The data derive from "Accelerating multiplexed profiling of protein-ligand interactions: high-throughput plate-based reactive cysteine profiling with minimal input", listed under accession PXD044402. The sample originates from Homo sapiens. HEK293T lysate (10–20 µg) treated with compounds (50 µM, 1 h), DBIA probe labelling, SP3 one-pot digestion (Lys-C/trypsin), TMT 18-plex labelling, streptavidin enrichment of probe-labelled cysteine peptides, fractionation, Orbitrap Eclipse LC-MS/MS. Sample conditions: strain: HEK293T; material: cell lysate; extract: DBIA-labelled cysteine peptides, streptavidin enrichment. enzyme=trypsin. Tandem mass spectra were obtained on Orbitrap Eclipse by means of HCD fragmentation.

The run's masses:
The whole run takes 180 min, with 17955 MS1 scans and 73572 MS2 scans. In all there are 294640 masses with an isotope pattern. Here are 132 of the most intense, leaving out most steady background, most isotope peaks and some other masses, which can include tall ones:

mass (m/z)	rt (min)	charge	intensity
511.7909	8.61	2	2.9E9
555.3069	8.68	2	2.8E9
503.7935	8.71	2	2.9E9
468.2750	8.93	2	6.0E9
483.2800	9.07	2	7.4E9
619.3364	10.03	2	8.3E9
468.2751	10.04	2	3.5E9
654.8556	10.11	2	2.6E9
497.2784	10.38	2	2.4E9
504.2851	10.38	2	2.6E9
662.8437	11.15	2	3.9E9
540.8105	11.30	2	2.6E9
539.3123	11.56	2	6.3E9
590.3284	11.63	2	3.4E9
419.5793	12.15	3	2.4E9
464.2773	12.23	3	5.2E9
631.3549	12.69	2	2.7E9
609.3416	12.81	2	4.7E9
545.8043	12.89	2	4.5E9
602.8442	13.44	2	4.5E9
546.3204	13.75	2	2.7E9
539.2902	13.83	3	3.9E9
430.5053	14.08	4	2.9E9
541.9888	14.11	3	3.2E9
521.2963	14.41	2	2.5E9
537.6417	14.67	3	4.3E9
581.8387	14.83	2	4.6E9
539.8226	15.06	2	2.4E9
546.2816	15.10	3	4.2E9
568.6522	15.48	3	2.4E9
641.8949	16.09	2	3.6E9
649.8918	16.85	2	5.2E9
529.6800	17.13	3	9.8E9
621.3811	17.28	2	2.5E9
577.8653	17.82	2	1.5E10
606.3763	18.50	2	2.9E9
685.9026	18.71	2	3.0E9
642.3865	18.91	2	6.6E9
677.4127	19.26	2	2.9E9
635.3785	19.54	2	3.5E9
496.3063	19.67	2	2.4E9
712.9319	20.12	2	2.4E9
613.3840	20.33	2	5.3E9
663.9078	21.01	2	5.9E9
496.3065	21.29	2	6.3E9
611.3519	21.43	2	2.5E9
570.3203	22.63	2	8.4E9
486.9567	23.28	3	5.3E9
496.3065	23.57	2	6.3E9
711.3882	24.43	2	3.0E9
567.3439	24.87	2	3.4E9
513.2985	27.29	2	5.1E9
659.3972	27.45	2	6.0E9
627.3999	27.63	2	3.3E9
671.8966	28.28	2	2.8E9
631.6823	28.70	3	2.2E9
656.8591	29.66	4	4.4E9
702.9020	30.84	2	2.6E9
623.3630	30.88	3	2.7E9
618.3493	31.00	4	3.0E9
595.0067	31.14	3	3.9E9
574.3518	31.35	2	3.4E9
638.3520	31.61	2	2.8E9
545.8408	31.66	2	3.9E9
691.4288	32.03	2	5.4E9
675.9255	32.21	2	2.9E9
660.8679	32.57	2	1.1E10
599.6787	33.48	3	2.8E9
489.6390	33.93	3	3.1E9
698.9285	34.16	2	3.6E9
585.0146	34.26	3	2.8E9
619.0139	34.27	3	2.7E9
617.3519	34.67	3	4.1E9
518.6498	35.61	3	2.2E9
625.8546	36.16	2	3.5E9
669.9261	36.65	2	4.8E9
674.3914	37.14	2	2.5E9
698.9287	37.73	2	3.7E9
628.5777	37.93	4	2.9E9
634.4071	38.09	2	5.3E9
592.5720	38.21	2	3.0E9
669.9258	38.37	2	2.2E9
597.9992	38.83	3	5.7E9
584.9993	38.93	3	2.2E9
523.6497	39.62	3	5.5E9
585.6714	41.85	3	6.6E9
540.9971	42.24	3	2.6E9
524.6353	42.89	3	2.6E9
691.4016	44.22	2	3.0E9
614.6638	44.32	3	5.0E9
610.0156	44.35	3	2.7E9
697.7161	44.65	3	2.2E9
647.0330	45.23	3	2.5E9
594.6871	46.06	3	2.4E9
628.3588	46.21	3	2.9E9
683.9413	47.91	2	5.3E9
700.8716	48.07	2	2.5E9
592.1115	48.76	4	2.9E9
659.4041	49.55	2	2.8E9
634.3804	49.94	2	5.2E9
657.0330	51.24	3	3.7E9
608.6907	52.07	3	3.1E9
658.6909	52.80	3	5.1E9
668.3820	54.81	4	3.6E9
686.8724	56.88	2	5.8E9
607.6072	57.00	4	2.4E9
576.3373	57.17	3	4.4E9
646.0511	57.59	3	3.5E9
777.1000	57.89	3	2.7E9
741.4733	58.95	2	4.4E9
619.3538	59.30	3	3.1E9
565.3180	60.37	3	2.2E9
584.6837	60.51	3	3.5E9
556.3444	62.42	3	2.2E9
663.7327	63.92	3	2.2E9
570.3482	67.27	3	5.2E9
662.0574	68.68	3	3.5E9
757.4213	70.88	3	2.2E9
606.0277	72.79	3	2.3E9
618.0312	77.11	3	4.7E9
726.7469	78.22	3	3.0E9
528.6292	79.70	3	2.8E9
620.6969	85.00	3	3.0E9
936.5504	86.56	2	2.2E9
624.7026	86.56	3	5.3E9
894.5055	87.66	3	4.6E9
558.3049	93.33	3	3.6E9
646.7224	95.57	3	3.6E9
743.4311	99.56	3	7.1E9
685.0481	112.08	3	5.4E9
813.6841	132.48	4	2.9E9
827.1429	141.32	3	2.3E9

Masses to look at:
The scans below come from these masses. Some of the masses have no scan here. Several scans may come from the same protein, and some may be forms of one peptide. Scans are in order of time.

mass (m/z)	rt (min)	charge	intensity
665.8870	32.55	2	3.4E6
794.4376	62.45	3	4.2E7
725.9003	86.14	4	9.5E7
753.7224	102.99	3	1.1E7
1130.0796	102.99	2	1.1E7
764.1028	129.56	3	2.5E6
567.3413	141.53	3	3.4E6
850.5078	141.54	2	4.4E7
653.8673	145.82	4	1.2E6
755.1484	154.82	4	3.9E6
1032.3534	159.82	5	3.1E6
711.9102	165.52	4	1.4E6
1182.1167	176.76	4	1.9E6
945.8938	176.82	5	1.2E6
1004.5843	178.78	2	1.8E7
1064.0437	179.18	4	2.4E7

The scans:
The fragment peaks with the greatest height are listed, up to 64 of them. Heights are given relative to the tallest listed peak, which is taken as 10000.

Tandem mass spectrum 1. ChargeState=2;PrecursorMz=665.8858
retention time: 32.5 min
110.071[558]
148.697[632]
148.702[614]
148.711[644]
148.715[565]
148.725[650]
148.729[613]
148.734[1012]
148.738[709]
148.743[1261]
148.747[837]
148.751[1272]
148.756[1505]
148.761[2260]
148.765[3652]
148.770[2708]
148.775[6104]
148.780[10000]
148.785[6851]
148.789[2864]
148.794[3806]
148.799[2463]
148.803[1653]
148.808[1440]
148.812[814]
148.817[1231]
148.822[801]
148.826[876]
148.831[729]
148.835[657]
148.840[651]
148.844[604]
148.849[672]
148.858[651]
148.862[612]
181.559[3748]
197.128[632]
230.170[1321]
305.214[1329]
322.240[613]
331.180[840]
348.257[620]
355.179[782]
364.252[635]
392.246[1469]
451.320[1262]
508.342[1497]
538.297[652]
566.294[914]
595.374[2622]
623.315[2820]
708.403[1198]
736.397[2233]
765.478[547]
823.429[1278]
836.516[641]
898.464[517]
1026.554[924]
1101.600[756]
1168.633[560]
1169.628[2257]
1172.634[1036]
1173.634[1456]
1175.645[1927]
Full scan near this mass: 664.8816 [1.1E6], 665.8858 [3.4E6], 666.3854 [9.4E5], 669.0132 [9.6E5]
Sequences that fit:
  (tmtpro)-SCAGISGK(tmtpro)	99%
Source protein: ER lumen protein-retaining receptor 2 (KDELR2, P33947) (or a close relative)
Peak annotations:
110.071[558] ?
148.697[632] ?
148.702[614] ?
148.711[644] ?
148.715[565] ?
148.725[650] ?
148.729[613] ?
148.734[1012] ?
148.738[709] ?
148.743[1261] ?
148.747[837] ?
148.751[1272] ?
148.756[1505] ?
148.761[2260] ?
148.765[3652] ?
148.770[2708] ?
148.775[6104] ?
148.780[10000] ?
148.785[6851] ?
148.789[2864] ?
148.794[3806] ?
148.799[2463] ?
148.803[1653] ?
148.808[1440] ?
148.812[814] ?
148.817[1231] ?
148.822[801] ?
148.826[876] ?
148.831[729] ?
148.835[657] ?
148.840[651] ?
148.844[604] ?
148.849[672] ?
148.858[651] ?
148.862[612] ?
181.559[3748] ?
197.128[632] ?
230.170[1321] ?
305.214[1329] tag ion
322.240[613] ?
331.180[840] ?
348.257[620] ?
355.179[782] ?
364.252[635] a(1)
392.246[1469] b(1)
451.320[1262] y(1)
508.342[1497] y(2)
538.297[652] a(3)
566.294[914] b(3)
595.374[2622] y(3)
623.315[2820] b(4)
708.403[1198] a(5)
736.397[2233] b(5)
765.478[547] y(5)
823.429[1278] b(6)
836.516[641] y(6)
898.464[517] ?
1026.554[924] ?
1101.600[756] ?
1168.633[560] ?
1169.628[2257] ?
1172.634[1036] ?
1173.634[1456] ?
1175.645[1927] ?

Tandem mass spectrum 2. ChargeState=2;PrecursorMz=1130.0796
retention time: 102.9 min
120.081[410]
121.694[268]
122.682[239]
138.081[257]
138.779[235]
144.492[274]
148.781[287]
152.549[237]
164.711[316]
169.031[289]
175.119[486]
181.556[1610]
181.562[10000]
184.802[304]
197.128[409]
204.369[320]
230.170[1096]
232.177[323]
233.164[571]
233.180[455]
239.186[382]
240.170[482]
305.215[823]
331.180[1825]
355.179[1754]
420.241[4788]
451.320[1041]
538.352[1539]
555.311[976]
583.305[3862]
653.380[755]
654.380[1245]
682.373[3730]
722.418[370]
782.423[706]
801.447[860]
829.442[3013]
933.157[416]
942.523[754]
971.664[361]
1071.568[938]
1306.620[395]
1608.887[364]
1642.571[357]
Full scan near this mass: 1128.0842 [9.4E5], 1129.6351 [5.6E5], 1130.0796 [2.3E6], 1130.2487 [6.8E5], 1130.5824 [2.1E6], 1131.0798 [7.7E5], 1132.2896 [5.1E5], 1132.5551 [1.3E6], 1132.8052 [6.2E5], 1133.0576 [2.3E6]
Sequences that fit:
  (tmtpro)-DYVFIEFC(cam)VEDSK(tmtpro)	99%
Source protein: Prostaglandin E synthase 3 (PTGES3, Q15185)
Peak annotations:
120.081[410] imm(F)
121.694[268] ?
122.682[239] ?
138.081[257] ?
138.779[235] ?
144.492[274] ?
148.781[287] ?
152.549[237] ?
164.711[316] ?
169.031[289] ?
175.119[486] ?
181.556[1610] ?
181.562[10000] ?
184.802[304] ?
197.128[409] ?
204.369[320] ?
230.170[1096] ?
232.177[323] ?
233.164[571] ?
233.180[455] ?
239.186[382] ?
240.170[482] ?
305.215[823] tag ion
331.180[1825] ?
355.179[1754] ?
420.241[4788] b(1)
451.320[1041] y(1)
538.352[1539] y(2)
555.311[976] a(2)
583.305[3862] b(2)
653.380[755] y(3)
654.380[1245] a(3)
682.373[3730] b(3)
722.418[370] ?
782.423[706] y(4)
801.447[860] a(4)
829.442[3013] b(4)
933.157[416] ?
942.523[754] b(5)
971.664[361] ?
1071.568[938] b(6)
1306.620[395] ?
1608.887[364] ?
1642.571[357] ?

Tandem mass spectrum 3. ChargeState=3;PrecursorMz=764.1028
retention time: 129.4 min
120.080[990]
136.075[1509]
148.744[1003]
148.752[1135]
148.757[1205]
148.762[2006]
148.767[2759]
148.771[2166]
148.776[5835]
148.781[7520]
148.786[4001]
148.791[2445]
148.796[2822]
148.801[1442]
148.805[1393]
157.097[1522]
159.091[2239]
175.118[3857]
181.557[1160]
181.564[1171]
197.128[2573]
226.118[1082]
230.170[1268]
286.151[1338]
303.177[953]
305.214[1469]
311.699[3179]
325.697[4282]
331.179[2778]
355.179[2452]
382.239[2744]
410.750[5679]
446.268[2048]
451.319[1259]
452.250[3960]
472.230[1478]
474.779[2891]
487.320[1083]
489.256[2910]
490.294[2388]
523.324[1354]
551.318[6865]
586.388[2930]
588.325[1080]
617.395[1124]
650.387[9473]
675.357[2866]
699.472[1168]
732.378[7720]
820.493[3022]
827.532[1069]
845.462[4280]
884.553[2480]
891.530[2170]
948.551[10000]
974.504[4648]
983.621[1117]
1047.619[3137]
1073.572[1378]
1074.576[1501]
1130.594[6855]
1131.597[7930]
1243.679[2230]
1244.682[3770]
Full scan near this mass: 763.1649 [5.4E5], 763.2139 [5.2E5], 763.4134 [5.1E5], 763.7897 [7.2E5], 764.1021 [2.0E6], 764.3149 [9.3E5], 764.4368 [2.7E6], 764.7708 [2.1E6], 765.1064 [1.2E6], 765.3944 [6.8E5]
Sequences that fit:
  (tmtpro)-M(ox)VVIGAGVIGVELGSVWQR	99%
Source protein: Dihydrolipoyl dehydrogenase, mitochondrial (DLD, P09622)
Peak annotations:
120.080[990] ?
136.075[1509] ?
148.744[1003] ?
148.752[1135] ?
148.757[1205] ?
148.762[2006] ?
148.767[2759] ?
148.771[2166] ?
148.776[5835] ?
148.781[7520] ?
148.786[4001] ?
148.791[2445] ?
148.796[2822] ?
148.801[1442] ?
148.805[1393] ?
157.097[1522] int(GV)
159.091[2239] imm(W)
175.118[3857] y(1)
181.557[1160] ?
181.564[1171] ?
197.128[2573] ?
226.118[1082] ?
230.170[1268] ?
286.151[1338] y(2)-NH3
303.177[953] y(2)
305.214[1469] tag ion
311.699[3179] ?
325.697[4282] ?
331.179[2778] ?
355.179[2452] ?
382.239[2744] ?
410.750[5679] ?
446.268[2048] ?
451.319[1259] ?
452.250[3960] b(1)
472.230[1478] y(3)-NH3
474.779[2891] ?
487.320[1083] b(2)-CH4SO
489.256[2910] y(3)
490.294[2388] ?
523.324[1354] a(2)
551.318[6865] b(2)
586.388[2930] b(3)-CH4SO
588.325[1080] y(4)
617.395[1124] ?
650.387[9473] b(3)
675.357[2866] y(5)
699.472[1168] b(4)-CH4SO
732.378[7720] y(6)
820.493[3022] b(5)
827.532[1069] b(6)-CH4SO
845.462[4280] y(7)
884.553[2480] b(7)-CH4SO
891.530[2170] b(6)
948.551[10000] b(7)
974.504[4648] y(8)
983.621[1117] b(8)-CH4SO
1047.619[3137] b(8)
1073.572[1378] y(9)
1074.576[1501] y(9) M+1
1130.594[6855] y(10)
1131.597[7930] y(10) M+1
1243.679[2230] y(11)
1244.682[3770] ?

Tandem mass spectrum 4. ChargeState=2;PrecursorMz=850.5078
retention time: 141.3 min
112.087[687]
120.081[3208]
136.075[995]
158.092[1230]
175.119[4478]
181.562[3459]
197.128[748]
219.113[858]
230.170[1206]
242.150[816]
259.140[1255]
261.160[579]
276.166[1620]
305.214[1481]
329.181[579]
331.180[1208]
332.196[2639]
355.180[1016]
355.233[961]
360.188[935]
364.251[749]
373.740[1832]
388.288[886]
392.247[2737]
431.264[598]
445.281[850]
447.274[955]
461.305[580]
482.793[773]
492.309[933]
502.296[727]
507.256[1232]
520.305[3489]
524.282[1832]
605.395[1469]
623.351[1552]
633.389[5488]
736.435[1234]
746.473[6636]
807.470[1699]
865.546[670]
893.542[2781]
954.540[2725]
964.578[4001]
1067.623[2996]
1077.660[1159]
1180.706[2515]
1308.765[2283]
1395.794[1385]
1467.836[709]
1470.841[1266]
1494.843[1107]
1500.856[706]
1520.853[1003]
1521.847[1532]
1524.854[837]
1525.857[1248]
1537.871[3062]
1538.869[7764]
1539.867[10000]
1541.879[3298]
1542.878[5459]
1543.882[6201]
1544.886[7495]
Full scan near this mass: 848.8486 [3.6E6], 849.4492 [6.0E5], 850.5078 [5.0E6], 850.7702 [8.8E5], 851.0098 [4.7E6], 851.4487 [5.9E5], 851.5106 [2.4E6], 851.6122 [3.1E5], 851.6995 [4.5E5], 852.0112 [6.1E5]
Sequences that fit:
  (tmtpro)-SQLLFALVFTTR	95%
  (tmtpro)-SQILFALVFTTR	5%
Source protein: ER lumen protein-retaining receptor 2 (KDELR2, P33947) (or a close relative)
Peak annotations (top candidate):
112.087[687] imm(R-NH3)
120.081[3208] imm(F)
136.075[995] ?
158.092[1230] y(1)-NH3
175.119[4478] y(1)
181.562[3459] ?
197.128[748] ?
219.113[858] int(FA)
230.170[1206] ?
242.150[816] int(QL)
259.140[1255] y(2)-NH3
261.160[579] int(LF)
276.166[1620] y(2)
305.214[1481] tag ion
329.181[579] ?
331.180[1208] ?
332.196[2639] int(LFA)
355.180[1016] ?
355.233[961] int(QLL)
360.188[935] y(3)-NH3
364.251[749] a(1)
373.740[1832] ?
388.288[886] ?
392.247[2737] b(1)
431.264[598] int(FALV)
445.281[850] int(LLFA)
447.274[955] ?
461.305[580] ?
482.793[773] ?
492.309[933] a(2)
502.296[727] b(2)-H2O
507.256[1232] y(4)-NH3
520.305[3489] b(2)
524.282[1832] y(4)
605.395[1469] a(3)
623.351[1552] y(5)
633.389[5488] b(3)
736.435[1234] y(6)
746.473[6636] b(4)
807.470[1699] y(7)
865.546[670] a(5)
893.542[2781] b(5)
954.540[2725] y(8)
964.578[4001] b(6)
1067.623[2996] y(9)
1077.660[1159] b(7)
1180.706[2515] y(10)
1308.765[2283] y(11)
1395.794[1385] ?
1467.836[709] ?
1470.841[1266] ?
1494.843[1107] ?
1500.856[706] ?
1520.853[1003] ?
1521.847[1532] ?
1524.854[837] ?
1525.857[1248] ?
1537.871[3062] ?
1538.869[7764] ?
1539.867[10000] ?
1541.879[3298] ?
1542.878[5459] ?
1543.882[6201] ?
1544.886[7495] ?

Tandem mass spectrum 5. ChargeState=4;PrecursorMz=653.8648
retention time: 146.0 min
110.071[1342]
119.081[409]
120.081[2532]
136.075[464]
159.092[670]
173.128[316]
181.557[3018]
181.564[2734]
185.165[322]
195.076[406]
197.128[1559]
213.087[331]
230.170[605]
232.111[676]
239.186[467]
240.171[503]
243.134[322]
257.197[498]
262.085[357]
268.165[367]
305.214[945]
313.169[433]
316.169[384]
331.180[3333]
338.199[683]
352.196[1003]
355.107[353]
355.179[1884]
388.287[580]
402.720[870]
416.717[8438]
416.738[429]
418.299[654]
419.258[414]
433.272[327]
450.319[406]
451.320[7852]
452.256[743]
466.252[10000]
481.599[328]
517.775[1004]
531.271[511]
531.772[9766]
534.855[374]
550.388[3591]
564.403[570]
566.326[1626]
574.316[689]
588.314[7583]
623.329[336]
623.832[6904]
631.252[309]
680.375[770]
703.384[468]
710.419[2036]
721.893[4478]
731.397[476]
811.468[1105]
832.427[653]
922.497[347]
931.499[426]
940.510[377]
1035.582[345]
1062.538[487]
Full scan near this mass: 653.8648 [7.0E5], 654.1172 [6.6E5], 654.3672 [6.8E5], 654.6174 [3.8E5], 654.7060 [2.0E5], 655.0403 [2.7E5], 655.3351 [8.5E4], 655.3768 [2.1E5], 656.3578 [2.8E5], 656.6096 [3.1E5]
Sequences that fit:
  (tmtpro)-NFHEVMLALTVLETC(cam)VK(tmtpro)	99%
Source protein: Target of Myb1 membrane trafficking protein (TOM1, O60784)
Peak annotations:
110.071[1342] imm(H)
119.081[409] ?
120.081[2532] imm(F)
136.075[464] ?
159.092[670] ?
173.128[316] ?
181.557[3018] ?
181.564[2734] ?
185.165[322] ?
195.076[406] ?
197.128[1559] ?
213.087[331] ?
230.170[605] ?
232.111[676] ?
239.186[467] ?
240.171[503] ?
243.134[322] int(LE)
257.197[498] ?
262.085[357] int(TC(cam))
268.165[367] ?
305.214[945] tag ion
313.169[433] ?
316.169[384] int(MLA)
331.180[3333] ?
338.199[683] ?
352.196[1003] b(3)²⁺
355.107[353] ?
355.179[1884] ?
388.287[580] ?
402.720[870] ?
416.717[8438] b(4)²⁺
416.738[429] ?
418.299[654] ?
419.258[414] b(1)
433.272[327] ?
450.319[406] ?
451.320[7852] y(1)
452.256[743] ?
466.252[10000] b(5)²⁺
481.599[328] ?
517.775[1004] ?
531.271[511] ?
531.772[9766] b(6)²⁺
534.855[374] ?
550.388[3591] y(2)
564.403[570] ?
566.326[1626] b(2)
574.316[689] ?
588.314[7583] b(7)²⁺
623.329[336] ?
623.832[6904] b(8)²⁺
631.252[309] ?
680.375[770] b(9)²⁺
703.384[468] b(3)
710.419[2036] y(3)
721.893[4478] b(10)-H2O²⁺
731.397[476] ?
811.468[1105] y(4)
832.427[653] b(4)
922.497[347] y(5)-H2O
931.499[426] b(5)
940.510[377] y(5)
1035.582[345] y(6)-H2O
1062.538[487] b(6)

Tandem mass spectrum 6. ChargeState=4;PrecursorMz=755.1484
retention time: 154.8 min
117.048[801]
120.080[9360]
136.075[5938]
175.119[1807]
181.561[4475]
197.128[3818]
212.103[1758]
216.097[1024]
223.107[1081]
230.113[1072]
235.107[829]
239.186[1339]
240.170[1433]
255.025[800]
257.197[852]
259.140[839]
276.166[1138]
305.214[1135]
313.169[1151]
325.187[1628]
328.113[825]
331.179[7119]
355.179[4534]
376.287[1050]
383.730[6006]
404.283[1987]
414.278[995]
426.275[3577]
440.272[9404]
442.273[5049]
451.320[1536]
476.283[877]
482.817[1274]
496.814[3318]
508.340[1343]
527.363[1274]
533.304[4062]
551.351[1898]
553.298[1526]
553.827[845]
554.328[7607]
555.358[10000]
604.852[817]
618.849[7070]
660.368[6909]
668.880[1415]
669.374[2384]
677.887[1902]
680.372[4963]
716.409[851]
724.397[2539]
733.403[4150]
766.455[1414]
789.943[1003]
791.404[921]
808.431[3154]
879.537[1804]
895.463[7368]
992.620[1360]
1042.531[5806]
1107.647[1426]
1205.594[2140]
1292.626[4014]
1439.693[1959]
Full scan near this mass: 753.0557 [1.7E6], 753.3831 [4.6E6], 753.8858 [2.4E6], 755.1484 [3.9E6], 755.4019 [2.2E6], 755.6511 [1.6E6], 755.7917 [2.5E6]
Sequences that fit:
  (tmtpro)-HLPNLLDETQIFSYFSQFGTVTR	99%
Source protein: MKI67 FHA domain-interacting nucleolar phosphoprotein (NIFK, Q9BYG3)
Peak annotations:
117.048[801] ?
120.080[9360] imm(F)
136.075[5938] imm(Y)
175.119[1807] y(1)
181.561[4475] ?
197.128[3818] ?
212.103[1758] int(PN)
216.097[1024] int(SQ)
223.107[1081] ?
230.113[1072] int(TQ)
235.107[829] int(FS)
239.186[1339] ?
240.170[1433] ?
255.025[800] ?
257.197[852] ?
259.140[839] y(2)-NH3
276.166[1138] y(2)
305.214[1135] tag ion
313.169[1151] ?
325.187[1628] int(LPN)
328.113[825] ?
331.179[7119] ?
355.179[4534] ?
376.287[1050] ?
383.730[6006] b(4)²⁺
404.283[1987] ?
414.278[995] a(1)
426.275[3577] ?
440.272[9404] b(5)²⁺
442.273[5049] b(1)
451.320[1536] ?
476.283[877] y(4)
482.817[1274] ?
496.814[3318] b(6)²⁺
508.340[1343] ?
527.363[1274] a(2)
533.304[4062] y(5)
551.351[1898] ?
553.298[1526] int(PNLLD)
553.827[845] ?
554.328[7607] b(7)²⁺
555.358[10000] b(2)
604.852[817] ?
618.849[7070] b(8)²⁺
660.368[6909] b(9)-H2O²⁺
668.880[1415] ?
669.374[2384] b(9)²⁺
677.887[1902] ?
680.372[4963] y(6)
716.409[851] ?
724.397[2539] b(10)-H2O²⁺
733.403[4150] b(10)²⁺
766.455[1414] b(4)
789.943[1003] b(11)²⁺
791.404[921] y(7)-NH3
808.431[3154] y(7)
879.537[1804] b(5)
895.463[7368] y(8)
992.620[1360] b(6)
1042.531[5806] y(9)
1107.647[1426] b(7)
1205.594[2140] y(10)
1292.626[4014] y(11)
1439.693[1959] y(12)

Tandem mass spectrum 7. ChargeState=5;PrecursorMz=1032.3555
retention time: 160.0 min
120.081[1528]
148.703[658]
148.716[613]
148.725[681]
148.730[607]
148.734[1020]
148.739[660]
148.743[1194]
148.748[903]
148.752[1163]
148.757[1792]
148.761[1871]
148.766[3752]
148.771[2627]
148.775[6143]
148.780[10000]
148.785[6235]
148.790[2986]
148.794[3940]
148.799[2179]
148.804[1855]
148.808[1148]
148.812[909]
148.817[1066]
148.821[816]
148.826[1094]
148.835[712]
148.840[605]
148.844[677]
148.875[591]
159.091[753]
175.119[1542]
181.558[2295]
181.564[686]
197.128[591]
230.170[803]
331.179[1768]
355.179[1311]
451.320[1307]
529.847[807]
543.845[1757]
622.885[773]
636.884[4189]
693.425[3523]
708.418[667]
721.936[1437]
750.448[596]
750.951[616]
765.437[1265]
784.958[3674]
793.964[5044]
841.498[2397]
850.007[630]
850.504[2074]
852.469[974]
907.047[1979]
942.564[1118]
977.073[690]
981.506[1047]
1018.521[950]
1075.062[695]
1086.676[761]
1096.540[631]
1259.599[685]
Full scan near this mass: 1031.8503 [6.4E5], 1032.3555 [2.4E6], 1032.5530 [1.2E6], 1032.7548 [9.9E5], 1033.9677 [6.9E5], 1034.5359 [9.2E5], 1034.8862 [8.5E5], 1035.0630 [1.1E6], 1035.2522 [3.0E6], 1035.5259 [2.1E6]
Sequences that fit:
  (tmtpro)-K(tmtpro)YSVWIGGSILASLSTFQQM(ox)WISK(tmtpro)QEYDESGPSIVHR as its M+1 isotope	95%
Source protein: Actin, cytoplasmic 2 (ACTG1, P63261) (or a close relative)
Peak annotations:
120.081[1528] imm(F)
148.703[658] ?
148.716[613] ?
148.725[681] ?
148.730[607] ?
148.734[1020] ?
148.739[660] ?
148.743[1194] ?
148.748[903] ?
148.752[1163] ?
148.757[1792] ?
148.761[1871] ?
148.766[3752] ?
148.771[2627] ?
148.775[6143] ?
148.780[10000] ?
148.785[6235] ?
148.790[2986] ?
148.794[3940] ?
148.799[2179] ?
148.804[1855] ?
148.808[1148] ?
148.812[909] ?
148.817[1066] ?
148.821[816] ?
148.826[1094] ?
148.835[712] ?
148.840[605] ?
148.844[677] ?
148.875[591] ?
159.091[753] imm(W)
175.119[1542] y(1)
181.558[2295] ?
181.564[686] ?
197.128[591] ?
230.170[803] ?
331.179[1768] ?
355.179[1311] ?
451.320[1307] ?
529.847[807] ?
543.845[1757] b(4)²⁺
622.885[773] ?
636.884[4189] b(5)²⁺
693.425[3523] b(6)²⁺
708.418[667] y(6)
721.936[1437] b(7)²⁺
750.448[596] b(8)²⁺
750.951[616] b(8)²⁺ M+1
765.437[1265] y(7)
784.958[3674] b(9)-H2O²⁺
793.964[5044] b(9)²⁺
841.498[2397] b(10)-H2O²⁺
850.007[630] ?
850.504[2074] b(10)²⁺
852.469[974] y(8)
907.047[1979] b(11)²⁺
942.564[1118] b(12)²⁺
977.073[690] b(13)-H2O²⁺
981.506[1047] y(9)
1018.521[950] y(15)²⁺
1075.062[695] y(16)²⁺
1086.676[761] b(4)
1096.540[631] y(10)
1259.599[685] y(11)

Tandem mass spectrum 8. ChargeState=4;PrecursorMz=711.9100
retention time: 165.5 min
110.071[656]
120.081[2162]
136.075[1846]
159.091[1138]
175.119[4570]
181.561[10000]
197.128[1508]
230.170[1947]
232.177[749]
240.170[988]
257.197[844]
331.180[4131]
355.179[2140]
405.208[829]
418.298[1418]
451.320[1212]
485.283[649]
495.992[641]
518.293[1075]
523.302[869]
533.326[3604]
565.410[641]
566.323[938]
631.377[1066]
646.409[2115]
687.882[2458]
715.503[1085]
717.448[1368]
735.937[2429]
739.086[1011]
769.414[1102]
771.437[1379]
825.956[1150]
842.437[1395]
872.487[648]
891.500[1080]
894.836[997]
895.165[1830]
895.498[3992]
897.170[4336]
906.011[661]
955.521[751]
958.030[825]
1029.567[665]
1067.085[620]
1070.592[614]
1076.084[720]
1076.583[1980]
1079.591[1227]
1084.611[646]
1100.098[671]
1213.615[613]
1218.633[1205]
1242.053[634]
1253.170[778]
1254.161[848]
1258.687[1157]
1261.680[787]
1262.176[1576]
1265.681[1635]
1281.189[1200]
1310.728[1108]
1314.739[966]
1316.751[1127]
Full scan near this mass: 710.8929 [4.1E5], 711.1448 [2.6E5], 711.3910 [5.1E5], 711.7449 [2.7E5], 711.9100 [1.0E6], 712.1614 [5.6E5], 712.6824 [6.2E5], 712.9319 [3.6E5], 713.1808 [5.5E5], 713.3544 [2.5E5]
Sequences that fit:
  (tmtpro)-LDLAGRDLTDYLMK(tmtpro)ILTER	99%
Source protein: Actin, cytoplasmic 2 (ACTG1, P63261) (or a close relative)
Peak annotations:
110.071[656] ?
120.081[2162] ?
136.075[1846] imm(Y)
159.091[1138] ?
175.119[4570] y(1)
181.561[10000] ?
197.128[1508] ?
230.170[1947] ?
232.177[749] ?
240.170[988] ?
257.197[844] ?
331.180[4131] ?
355.179[2140] ?
405.208[829] y(3)
418.298[1418] b(1)
451.320[1212] ?
485.283[649] ?
495.992[641] ?
518.293[1075] y(4)
523.302[869] b(7)²⁺
533.326[3604] b(2)
565.410[641] ?
566.323[938] ?
631.377[1066] y(5)
646.409[2115] b(3)
687.882[2458] b(10)²⁺
715.503[1085] ?
717.448[1368] b(4)
735.937[2429] y(9)²⁺
739.086[1011] ?
769.414[1102] b(11)²⁺
771.437[1379] y(17)³⁺
825.956[1150] b(12)²⁺
842.437[1395] ?
872.487[648] ?
891.500[1080] ?
894.836[997] ?
895.165[1830] ?
895.498[3992] ?
897.170[4336] ?
906.011[661] ?
955.521[751] ?
958.030[825] y(13)²⁺
1029.567[665] ?
1067.085[620] ?
1070.592[614] ?
1076.084[720] ?
1076.583[1980] ?
1079.591[1227] ?
1084.611[646] ?
1100.098[671] ?
1213.615[613] ?
1218.633[1205] ?
1242.053[634] ?
1253.170[778] ?
1254.161[848] ?
1258.687[1157] ?
1261.680[787] ?
1262.176[1576] ?
1265.681[1635] ?
1281.189[1200] ?
1310.728[1108] ?
1314.739[966] ?
1316.751[1127] ?

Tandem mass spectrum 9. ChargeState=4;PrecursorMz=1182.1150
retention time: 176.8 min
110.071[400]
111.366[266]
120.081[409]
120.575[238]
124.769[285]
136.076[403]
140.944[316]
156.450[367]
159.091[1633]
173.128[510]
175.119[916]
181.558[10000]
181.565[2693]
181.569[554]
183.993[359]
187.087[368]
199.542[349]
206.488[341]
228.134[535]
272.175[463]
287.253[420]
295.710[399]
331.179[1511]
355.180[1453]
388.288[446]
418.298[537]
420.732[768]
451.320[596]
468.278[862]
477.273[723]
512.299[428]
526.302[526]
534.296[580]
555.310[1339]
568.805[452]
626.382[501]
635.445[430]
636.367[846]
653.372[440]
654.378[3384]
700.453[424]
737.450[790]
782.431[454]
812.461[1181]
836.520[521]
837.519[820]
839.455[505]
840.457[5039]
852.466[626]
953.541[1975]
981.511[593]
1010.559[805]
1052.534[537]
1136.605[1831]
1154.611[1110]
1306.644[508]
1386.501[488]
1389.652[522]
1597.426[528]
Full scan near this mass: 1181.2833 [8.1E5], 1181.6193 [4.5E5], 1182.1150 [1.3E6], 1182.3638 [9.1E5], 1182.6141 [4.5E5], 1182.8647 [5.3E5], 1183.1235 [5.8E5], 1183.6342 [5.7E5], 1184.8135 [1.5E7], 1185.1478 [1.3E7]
Sequences that fit:
  (tmtpro)-YSVWIGGSILASLSTFQQM(ox)WISK(tmtpro)QEYDESGPSIVHR as its M+1 isotope	85%
  anything else	15%
Source protein: Actin, cytoplasmic 2 (ACTG1, P63261) (or a close relative)
Peak annotations:
110.071[400] imm(H)
111.366[266] ?
120.081[409] imm(F)
120.575[238] ?
124.769[285] ?
136.076[403] imm(Y)
140.944[316] ?
156.450[367] ?
159.091[1633] imm(W)
173.128[510] ?
175.119[916] y(1)
181.558[10000] ?
181.565[2693] ?
181.569[554] ?
183.993[359] ?
187.087[368] ?
199.542[349] ?
206.488[341] ?
228.134[535] int(IGG)
272.175[463] ?
287.253[420] ?
295.710[399] ?
331.179[1511] ?
355.180[1453] ?
388.288[446] ?
418.298[537] ?
420.732[768] ?
451.320[596] ?
468.278[862] b(1)
477.273[723] ?
512.299[428] ?
526.302[526] ?
534.296[580] ?
555.310[1339] b(2)
568.805[452] ?
626.382[501] a(3)
635.445[430] ?
636.367[846] b(3)-H2O
653.372[440] ?
654.378[3384] b(3)
700.453[424] ?
737.450[790] ?
782.431[454] ?
812.461[1181] a(4)
836.520[521] ?
837.519[820] ?
839.455[505] ?
840.457[5039] b(4)
852.466[626] y(8)
953.541[1975] b(5)
981.511[593] y(9)
1010.559[805] b(6)
1052.534[537] ?
1136.605[1831] b(8)-H2O
1154.611[1110] b(8)
1306.644[508] ?
1386.501[488] ?
1389.652[522] ?
1597.426[528] ?

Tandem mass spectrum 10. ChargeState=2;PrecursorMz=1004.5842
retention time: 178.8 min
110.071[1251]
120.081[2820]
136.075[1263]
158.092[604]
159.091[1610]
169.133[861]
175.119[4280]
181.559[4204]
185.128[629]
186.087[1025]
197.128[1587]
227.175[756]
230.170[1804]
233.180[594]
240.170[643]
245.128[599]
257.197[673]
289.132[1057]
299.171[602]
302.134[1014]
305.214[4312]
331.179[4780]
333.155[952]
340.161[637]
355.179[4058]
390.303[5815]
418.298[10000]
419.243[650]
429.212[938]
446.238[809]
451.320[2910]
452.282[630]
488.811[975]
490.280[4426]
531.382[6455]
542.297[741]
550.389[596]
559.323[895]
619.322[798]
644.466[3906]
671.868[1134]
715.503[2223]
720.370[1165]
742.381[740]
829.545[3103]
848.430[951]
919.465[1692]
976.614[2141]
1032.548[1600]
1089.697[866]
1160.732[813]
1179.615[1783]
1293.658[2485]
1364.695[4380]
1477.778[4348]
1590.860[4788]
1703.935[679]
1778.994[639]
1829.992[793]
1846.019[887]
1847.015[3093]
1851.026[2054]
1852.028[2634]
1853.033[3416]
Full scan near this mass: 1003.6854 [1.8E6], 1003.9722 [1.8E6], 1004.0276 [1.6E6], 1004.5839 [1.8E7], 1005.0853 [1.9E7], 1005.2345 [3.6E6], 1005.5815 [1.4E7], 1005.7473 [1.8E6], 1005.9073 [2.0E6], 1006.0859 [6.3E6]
Sequences that fit:
  (tmtpro)-ILLANFLAQTEALMR	99%
Source protein: Glucose-6-phosphate isomerase (GPI, P06744)
Peak annotations:
110.071[1251] ?
120.081[2820] imm(F)
136.075[1263] ?
158.092[604] y(1)-NH3
159.091[1610] ?
169.133[861] ?
175.119[4280] y(1)
181.559[4204] ?
185.128[629] int(LA)
186.087[1025] int(AN)
197.128[1587] ?
227.175[756] int(LL)
230.170[1804] ?
233.180[594] ?
240.170[643] ?
245.128[599] ?
257.197[673] ?
289.132[1057] y(2)-NH3
299.171[602] int(LAN)
302.134[1014] int(TEA)
305.214[4312] tag ion
331.179[4780] ?
333.155[952] int(ANF)
340.161[637] ?
355.179[4058] ?
390.303[5815] a(1)
418.298[10000] b(1)
419.243[650] y(3)
429.212[938] ?
446.238[809] int(LANF)
451.320[2910] ?
452.282[630] ?
488.811[975] ?
490.280[4426] y(4)
531.382[6455] b(2)
542.297[741] ?
550.389[596] ?
559.323[895] ?
619.322[798] y(5)
644.466[3906] b(3)
671.868[1134] ?
715.503[2223] b(4)
720.370[1165] y(6)
742.381[740] ?
829.545[3103] b(5)
848.430[951] y(7)
919.465[1692] y(8)
976.614[2141] b(6)
1032.548[1600] y(9)
1089.697[866] b(7)
1160.732[813] b(8)
1179.615[1783] y(10)
1293.658[2485] y(11)
1364.695[4380] y(12)
1477.778[4348] y(13)
1590.860[4788] y(14)
1703.935[679] ?
1778.994[639] ?
1829.992[793] ?
1846.019[887] ?
1847.015[3093] ?
1851.026[2054] ?
1852.028[2634] ?
1853.033[3416] ?

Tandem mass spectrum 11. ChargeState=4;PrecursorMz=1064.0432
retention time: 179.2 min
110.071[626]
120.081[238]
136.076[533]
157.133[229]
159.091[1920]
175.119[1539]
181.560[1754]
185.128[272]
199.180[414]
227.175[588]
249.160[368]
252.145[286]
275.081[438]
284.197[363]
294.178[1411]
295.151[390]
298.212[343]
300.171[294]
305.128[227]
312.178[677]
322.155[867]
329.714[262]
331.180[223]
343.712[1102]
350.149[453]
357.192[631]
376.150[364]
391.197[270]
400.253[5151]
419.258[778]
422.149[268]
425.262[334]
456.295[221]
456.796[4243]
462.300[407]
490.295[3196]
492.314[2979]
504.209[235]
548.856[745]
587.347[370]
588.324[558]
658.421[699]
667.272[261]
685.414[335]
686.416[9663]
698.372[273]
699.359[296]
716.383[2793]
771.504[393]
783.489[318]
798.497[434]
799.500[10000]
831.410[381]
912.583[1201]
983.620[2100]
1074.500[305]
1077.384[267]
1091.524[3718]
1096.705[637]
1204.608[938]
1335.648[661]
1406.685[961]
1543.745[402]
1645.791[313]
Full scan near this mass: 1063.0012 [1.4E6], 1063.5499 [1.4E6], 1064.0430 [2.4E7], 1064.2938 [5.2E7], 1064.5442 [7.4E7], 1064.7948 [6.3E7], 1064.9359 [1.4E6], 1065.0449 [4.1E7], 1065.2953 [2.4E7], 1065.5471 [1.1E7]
Sequences that fit:
  (tmtpro)-NAPVLLALLGIWYINC(cam)FGC(cam)ETHAMLPYDQYLHR	99%
Source protein: Glucose-6-phosphate isomerase (GPI, P06744)
Peak annotations:
110.071[626] imm(H)
120.081[238] imm(F)
136.076[533] imm(Y)
157.133[229] int(LA-CO)
159.091[1920] imm(W)
175.119[1539] y(1)
181.560[1754] ?
185.128[272] int(LA)
199.180[414] int(LL-CO)
227.175[588] int(LL)
249.160[368] ?
252.145[286] ?
275.081[438] int(NC(cam))
284.197[363] int(LLG)
294.178[1411] ?
295.151[390] y(2)-NH3
298.212[343] int(LLA)
300.171[294] int(IW)
305.128[227] ?
312.178[677] y(2)
322.155[867] int(WY-CO)
329.714[262] ?
331.180[223] ?
343.712[1102] ?
350.149[453] int(WY)
357.192[631] int(GIW)
376.150[364] int(PYD)
391.197[270] int(YIN)
400.253[5151] ?
419.258[778] b(1)
422.149[268] int(NC(cam)F)
425.262[334] y(3)
456.295[221] ?
456.796[4243] ?
462.300[407] a(2)
490.295[3196] b(2)
492.314[2979] ?
504.209[235] int(PYDQ)
548.856[745] ?
587.347[370] b(3)
588.324[558] y(4)
658.421[699] a(4)
667.272[261] int(PYDQY)
685.414[335] ?
686.416[9663] b(4)
698.372[273] ?
699.359[296] y(5)-NH3
716.383[2793] y(5)
771.504[393] a(5)
783.489[318] ?
798.497[434] ?
799.500[10000] b(5)
831.410[381] y(6)
912.583[1201] b(6)
983.620[2100] b(7)
1074.500[305] y(8)-NH3
1077.384[267] ?
1091.524[3718] y(8)
1096.705[637] b(8)
1204.608[938] y(9)
1335.648[661] y(10)
1406.685[961] y(11)
1543.745[402] y(12)
1645.791[313] ?

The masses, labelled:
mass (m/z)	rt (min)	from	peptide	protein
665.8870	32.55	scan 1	(tmtpro)-SCAGISGK(tmtpro)	KDELR2 (or a close relative)
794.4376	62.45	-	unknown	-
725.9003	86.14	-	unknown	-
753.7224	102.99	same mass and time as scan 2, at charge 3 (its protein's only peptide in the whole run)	(tmtpro)-DYVFIEFC(cam)VEDSK(tmtpro)	PTGES3 (rests on one peptide)
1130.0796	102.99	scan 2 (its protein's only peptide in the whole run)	(tmtpro)-DYVFIEFC(cam)VEDSK(tmtpro)	PTGES3 (rests on one peptide)
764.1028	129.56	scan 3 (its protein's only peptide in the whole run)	(tmtpro)-M(ox)VVIGAGVIGVELGSVWQR	DLD (rests on one peptide)
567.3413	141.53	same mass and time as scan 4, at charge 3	(tmtpro)-SQLLFALVFTTR	KDELR2 (or a close relative)
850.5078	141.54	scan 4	(tmtpro)-SQLLFALVFTTR	KDELR2 (or a close relative)
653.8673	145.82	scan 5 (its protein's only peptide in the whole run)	(tmtpro)-NFHEVMLALTVLETC(cam)VK(tmtpro)	TOM1 (rests on one peptide)
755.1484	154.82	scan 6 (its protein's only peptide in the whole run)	(tmtpro)-HLPNLLDETQIFSYFSQFGTVTR	NIFK (rests on one peptide)
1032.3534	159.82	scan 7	(tmtpro)-K(tmtpro)YSVWIGGSILASLSTFQQM(ox)WISK(tmtpro)QEYDESGPSIVHR as its M+1 isotope	ACTG1 (or a close relative)
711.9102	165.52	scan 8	(tmtpro)-LDLAGRDLTDYLMK(tmtpro)ILTER	ACTG1 (or a close relative)
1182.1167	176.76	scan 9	(tmtpro)-YSVWIGGSILASLSTFQQM(ox)WISK(tmtpro)QEYDESGPSIVHR as its M+1 isotope	ACTG1 (or a close relative)
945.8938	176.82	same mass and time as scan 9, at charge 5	(tmtpro)-YSVWIGGSILASLSTFQQM(ox)WISK(tmtpro)QEYDESGPSIVHR as its M+1 isotope	ACTG1 (or a close relative)
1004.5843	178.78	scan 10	(tmtpro)-ILLANFLAQTEALMR	GPI
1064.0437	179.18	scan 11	(tmtpro)-NAPVLLALLGIWYINC(cam)FGC(cam)ETHAMLPYDQYLHR	GPI

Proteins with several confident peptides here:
- Scans 1 and 4: 2 peptides of ER lumen protein-retaining receptor 2 (KDELR2, P33947). These scans cover residues 28-47 of its 212 residues. Each could also come from a close relative.
- Scans 7, 8 and 9: 3 peptides of Actin, cytoplasmic 2 (ACTG1, P63261). These scans cover residues 178-196 and 336-372 of its 375 residues. Each could also come from a close relative.
- Scans 10 and 11: 2 peptides of Glucose-6-phosphate isomerase (GPI, P06744). These scans cover residues 315-347 and 424-438 of its 558 residues.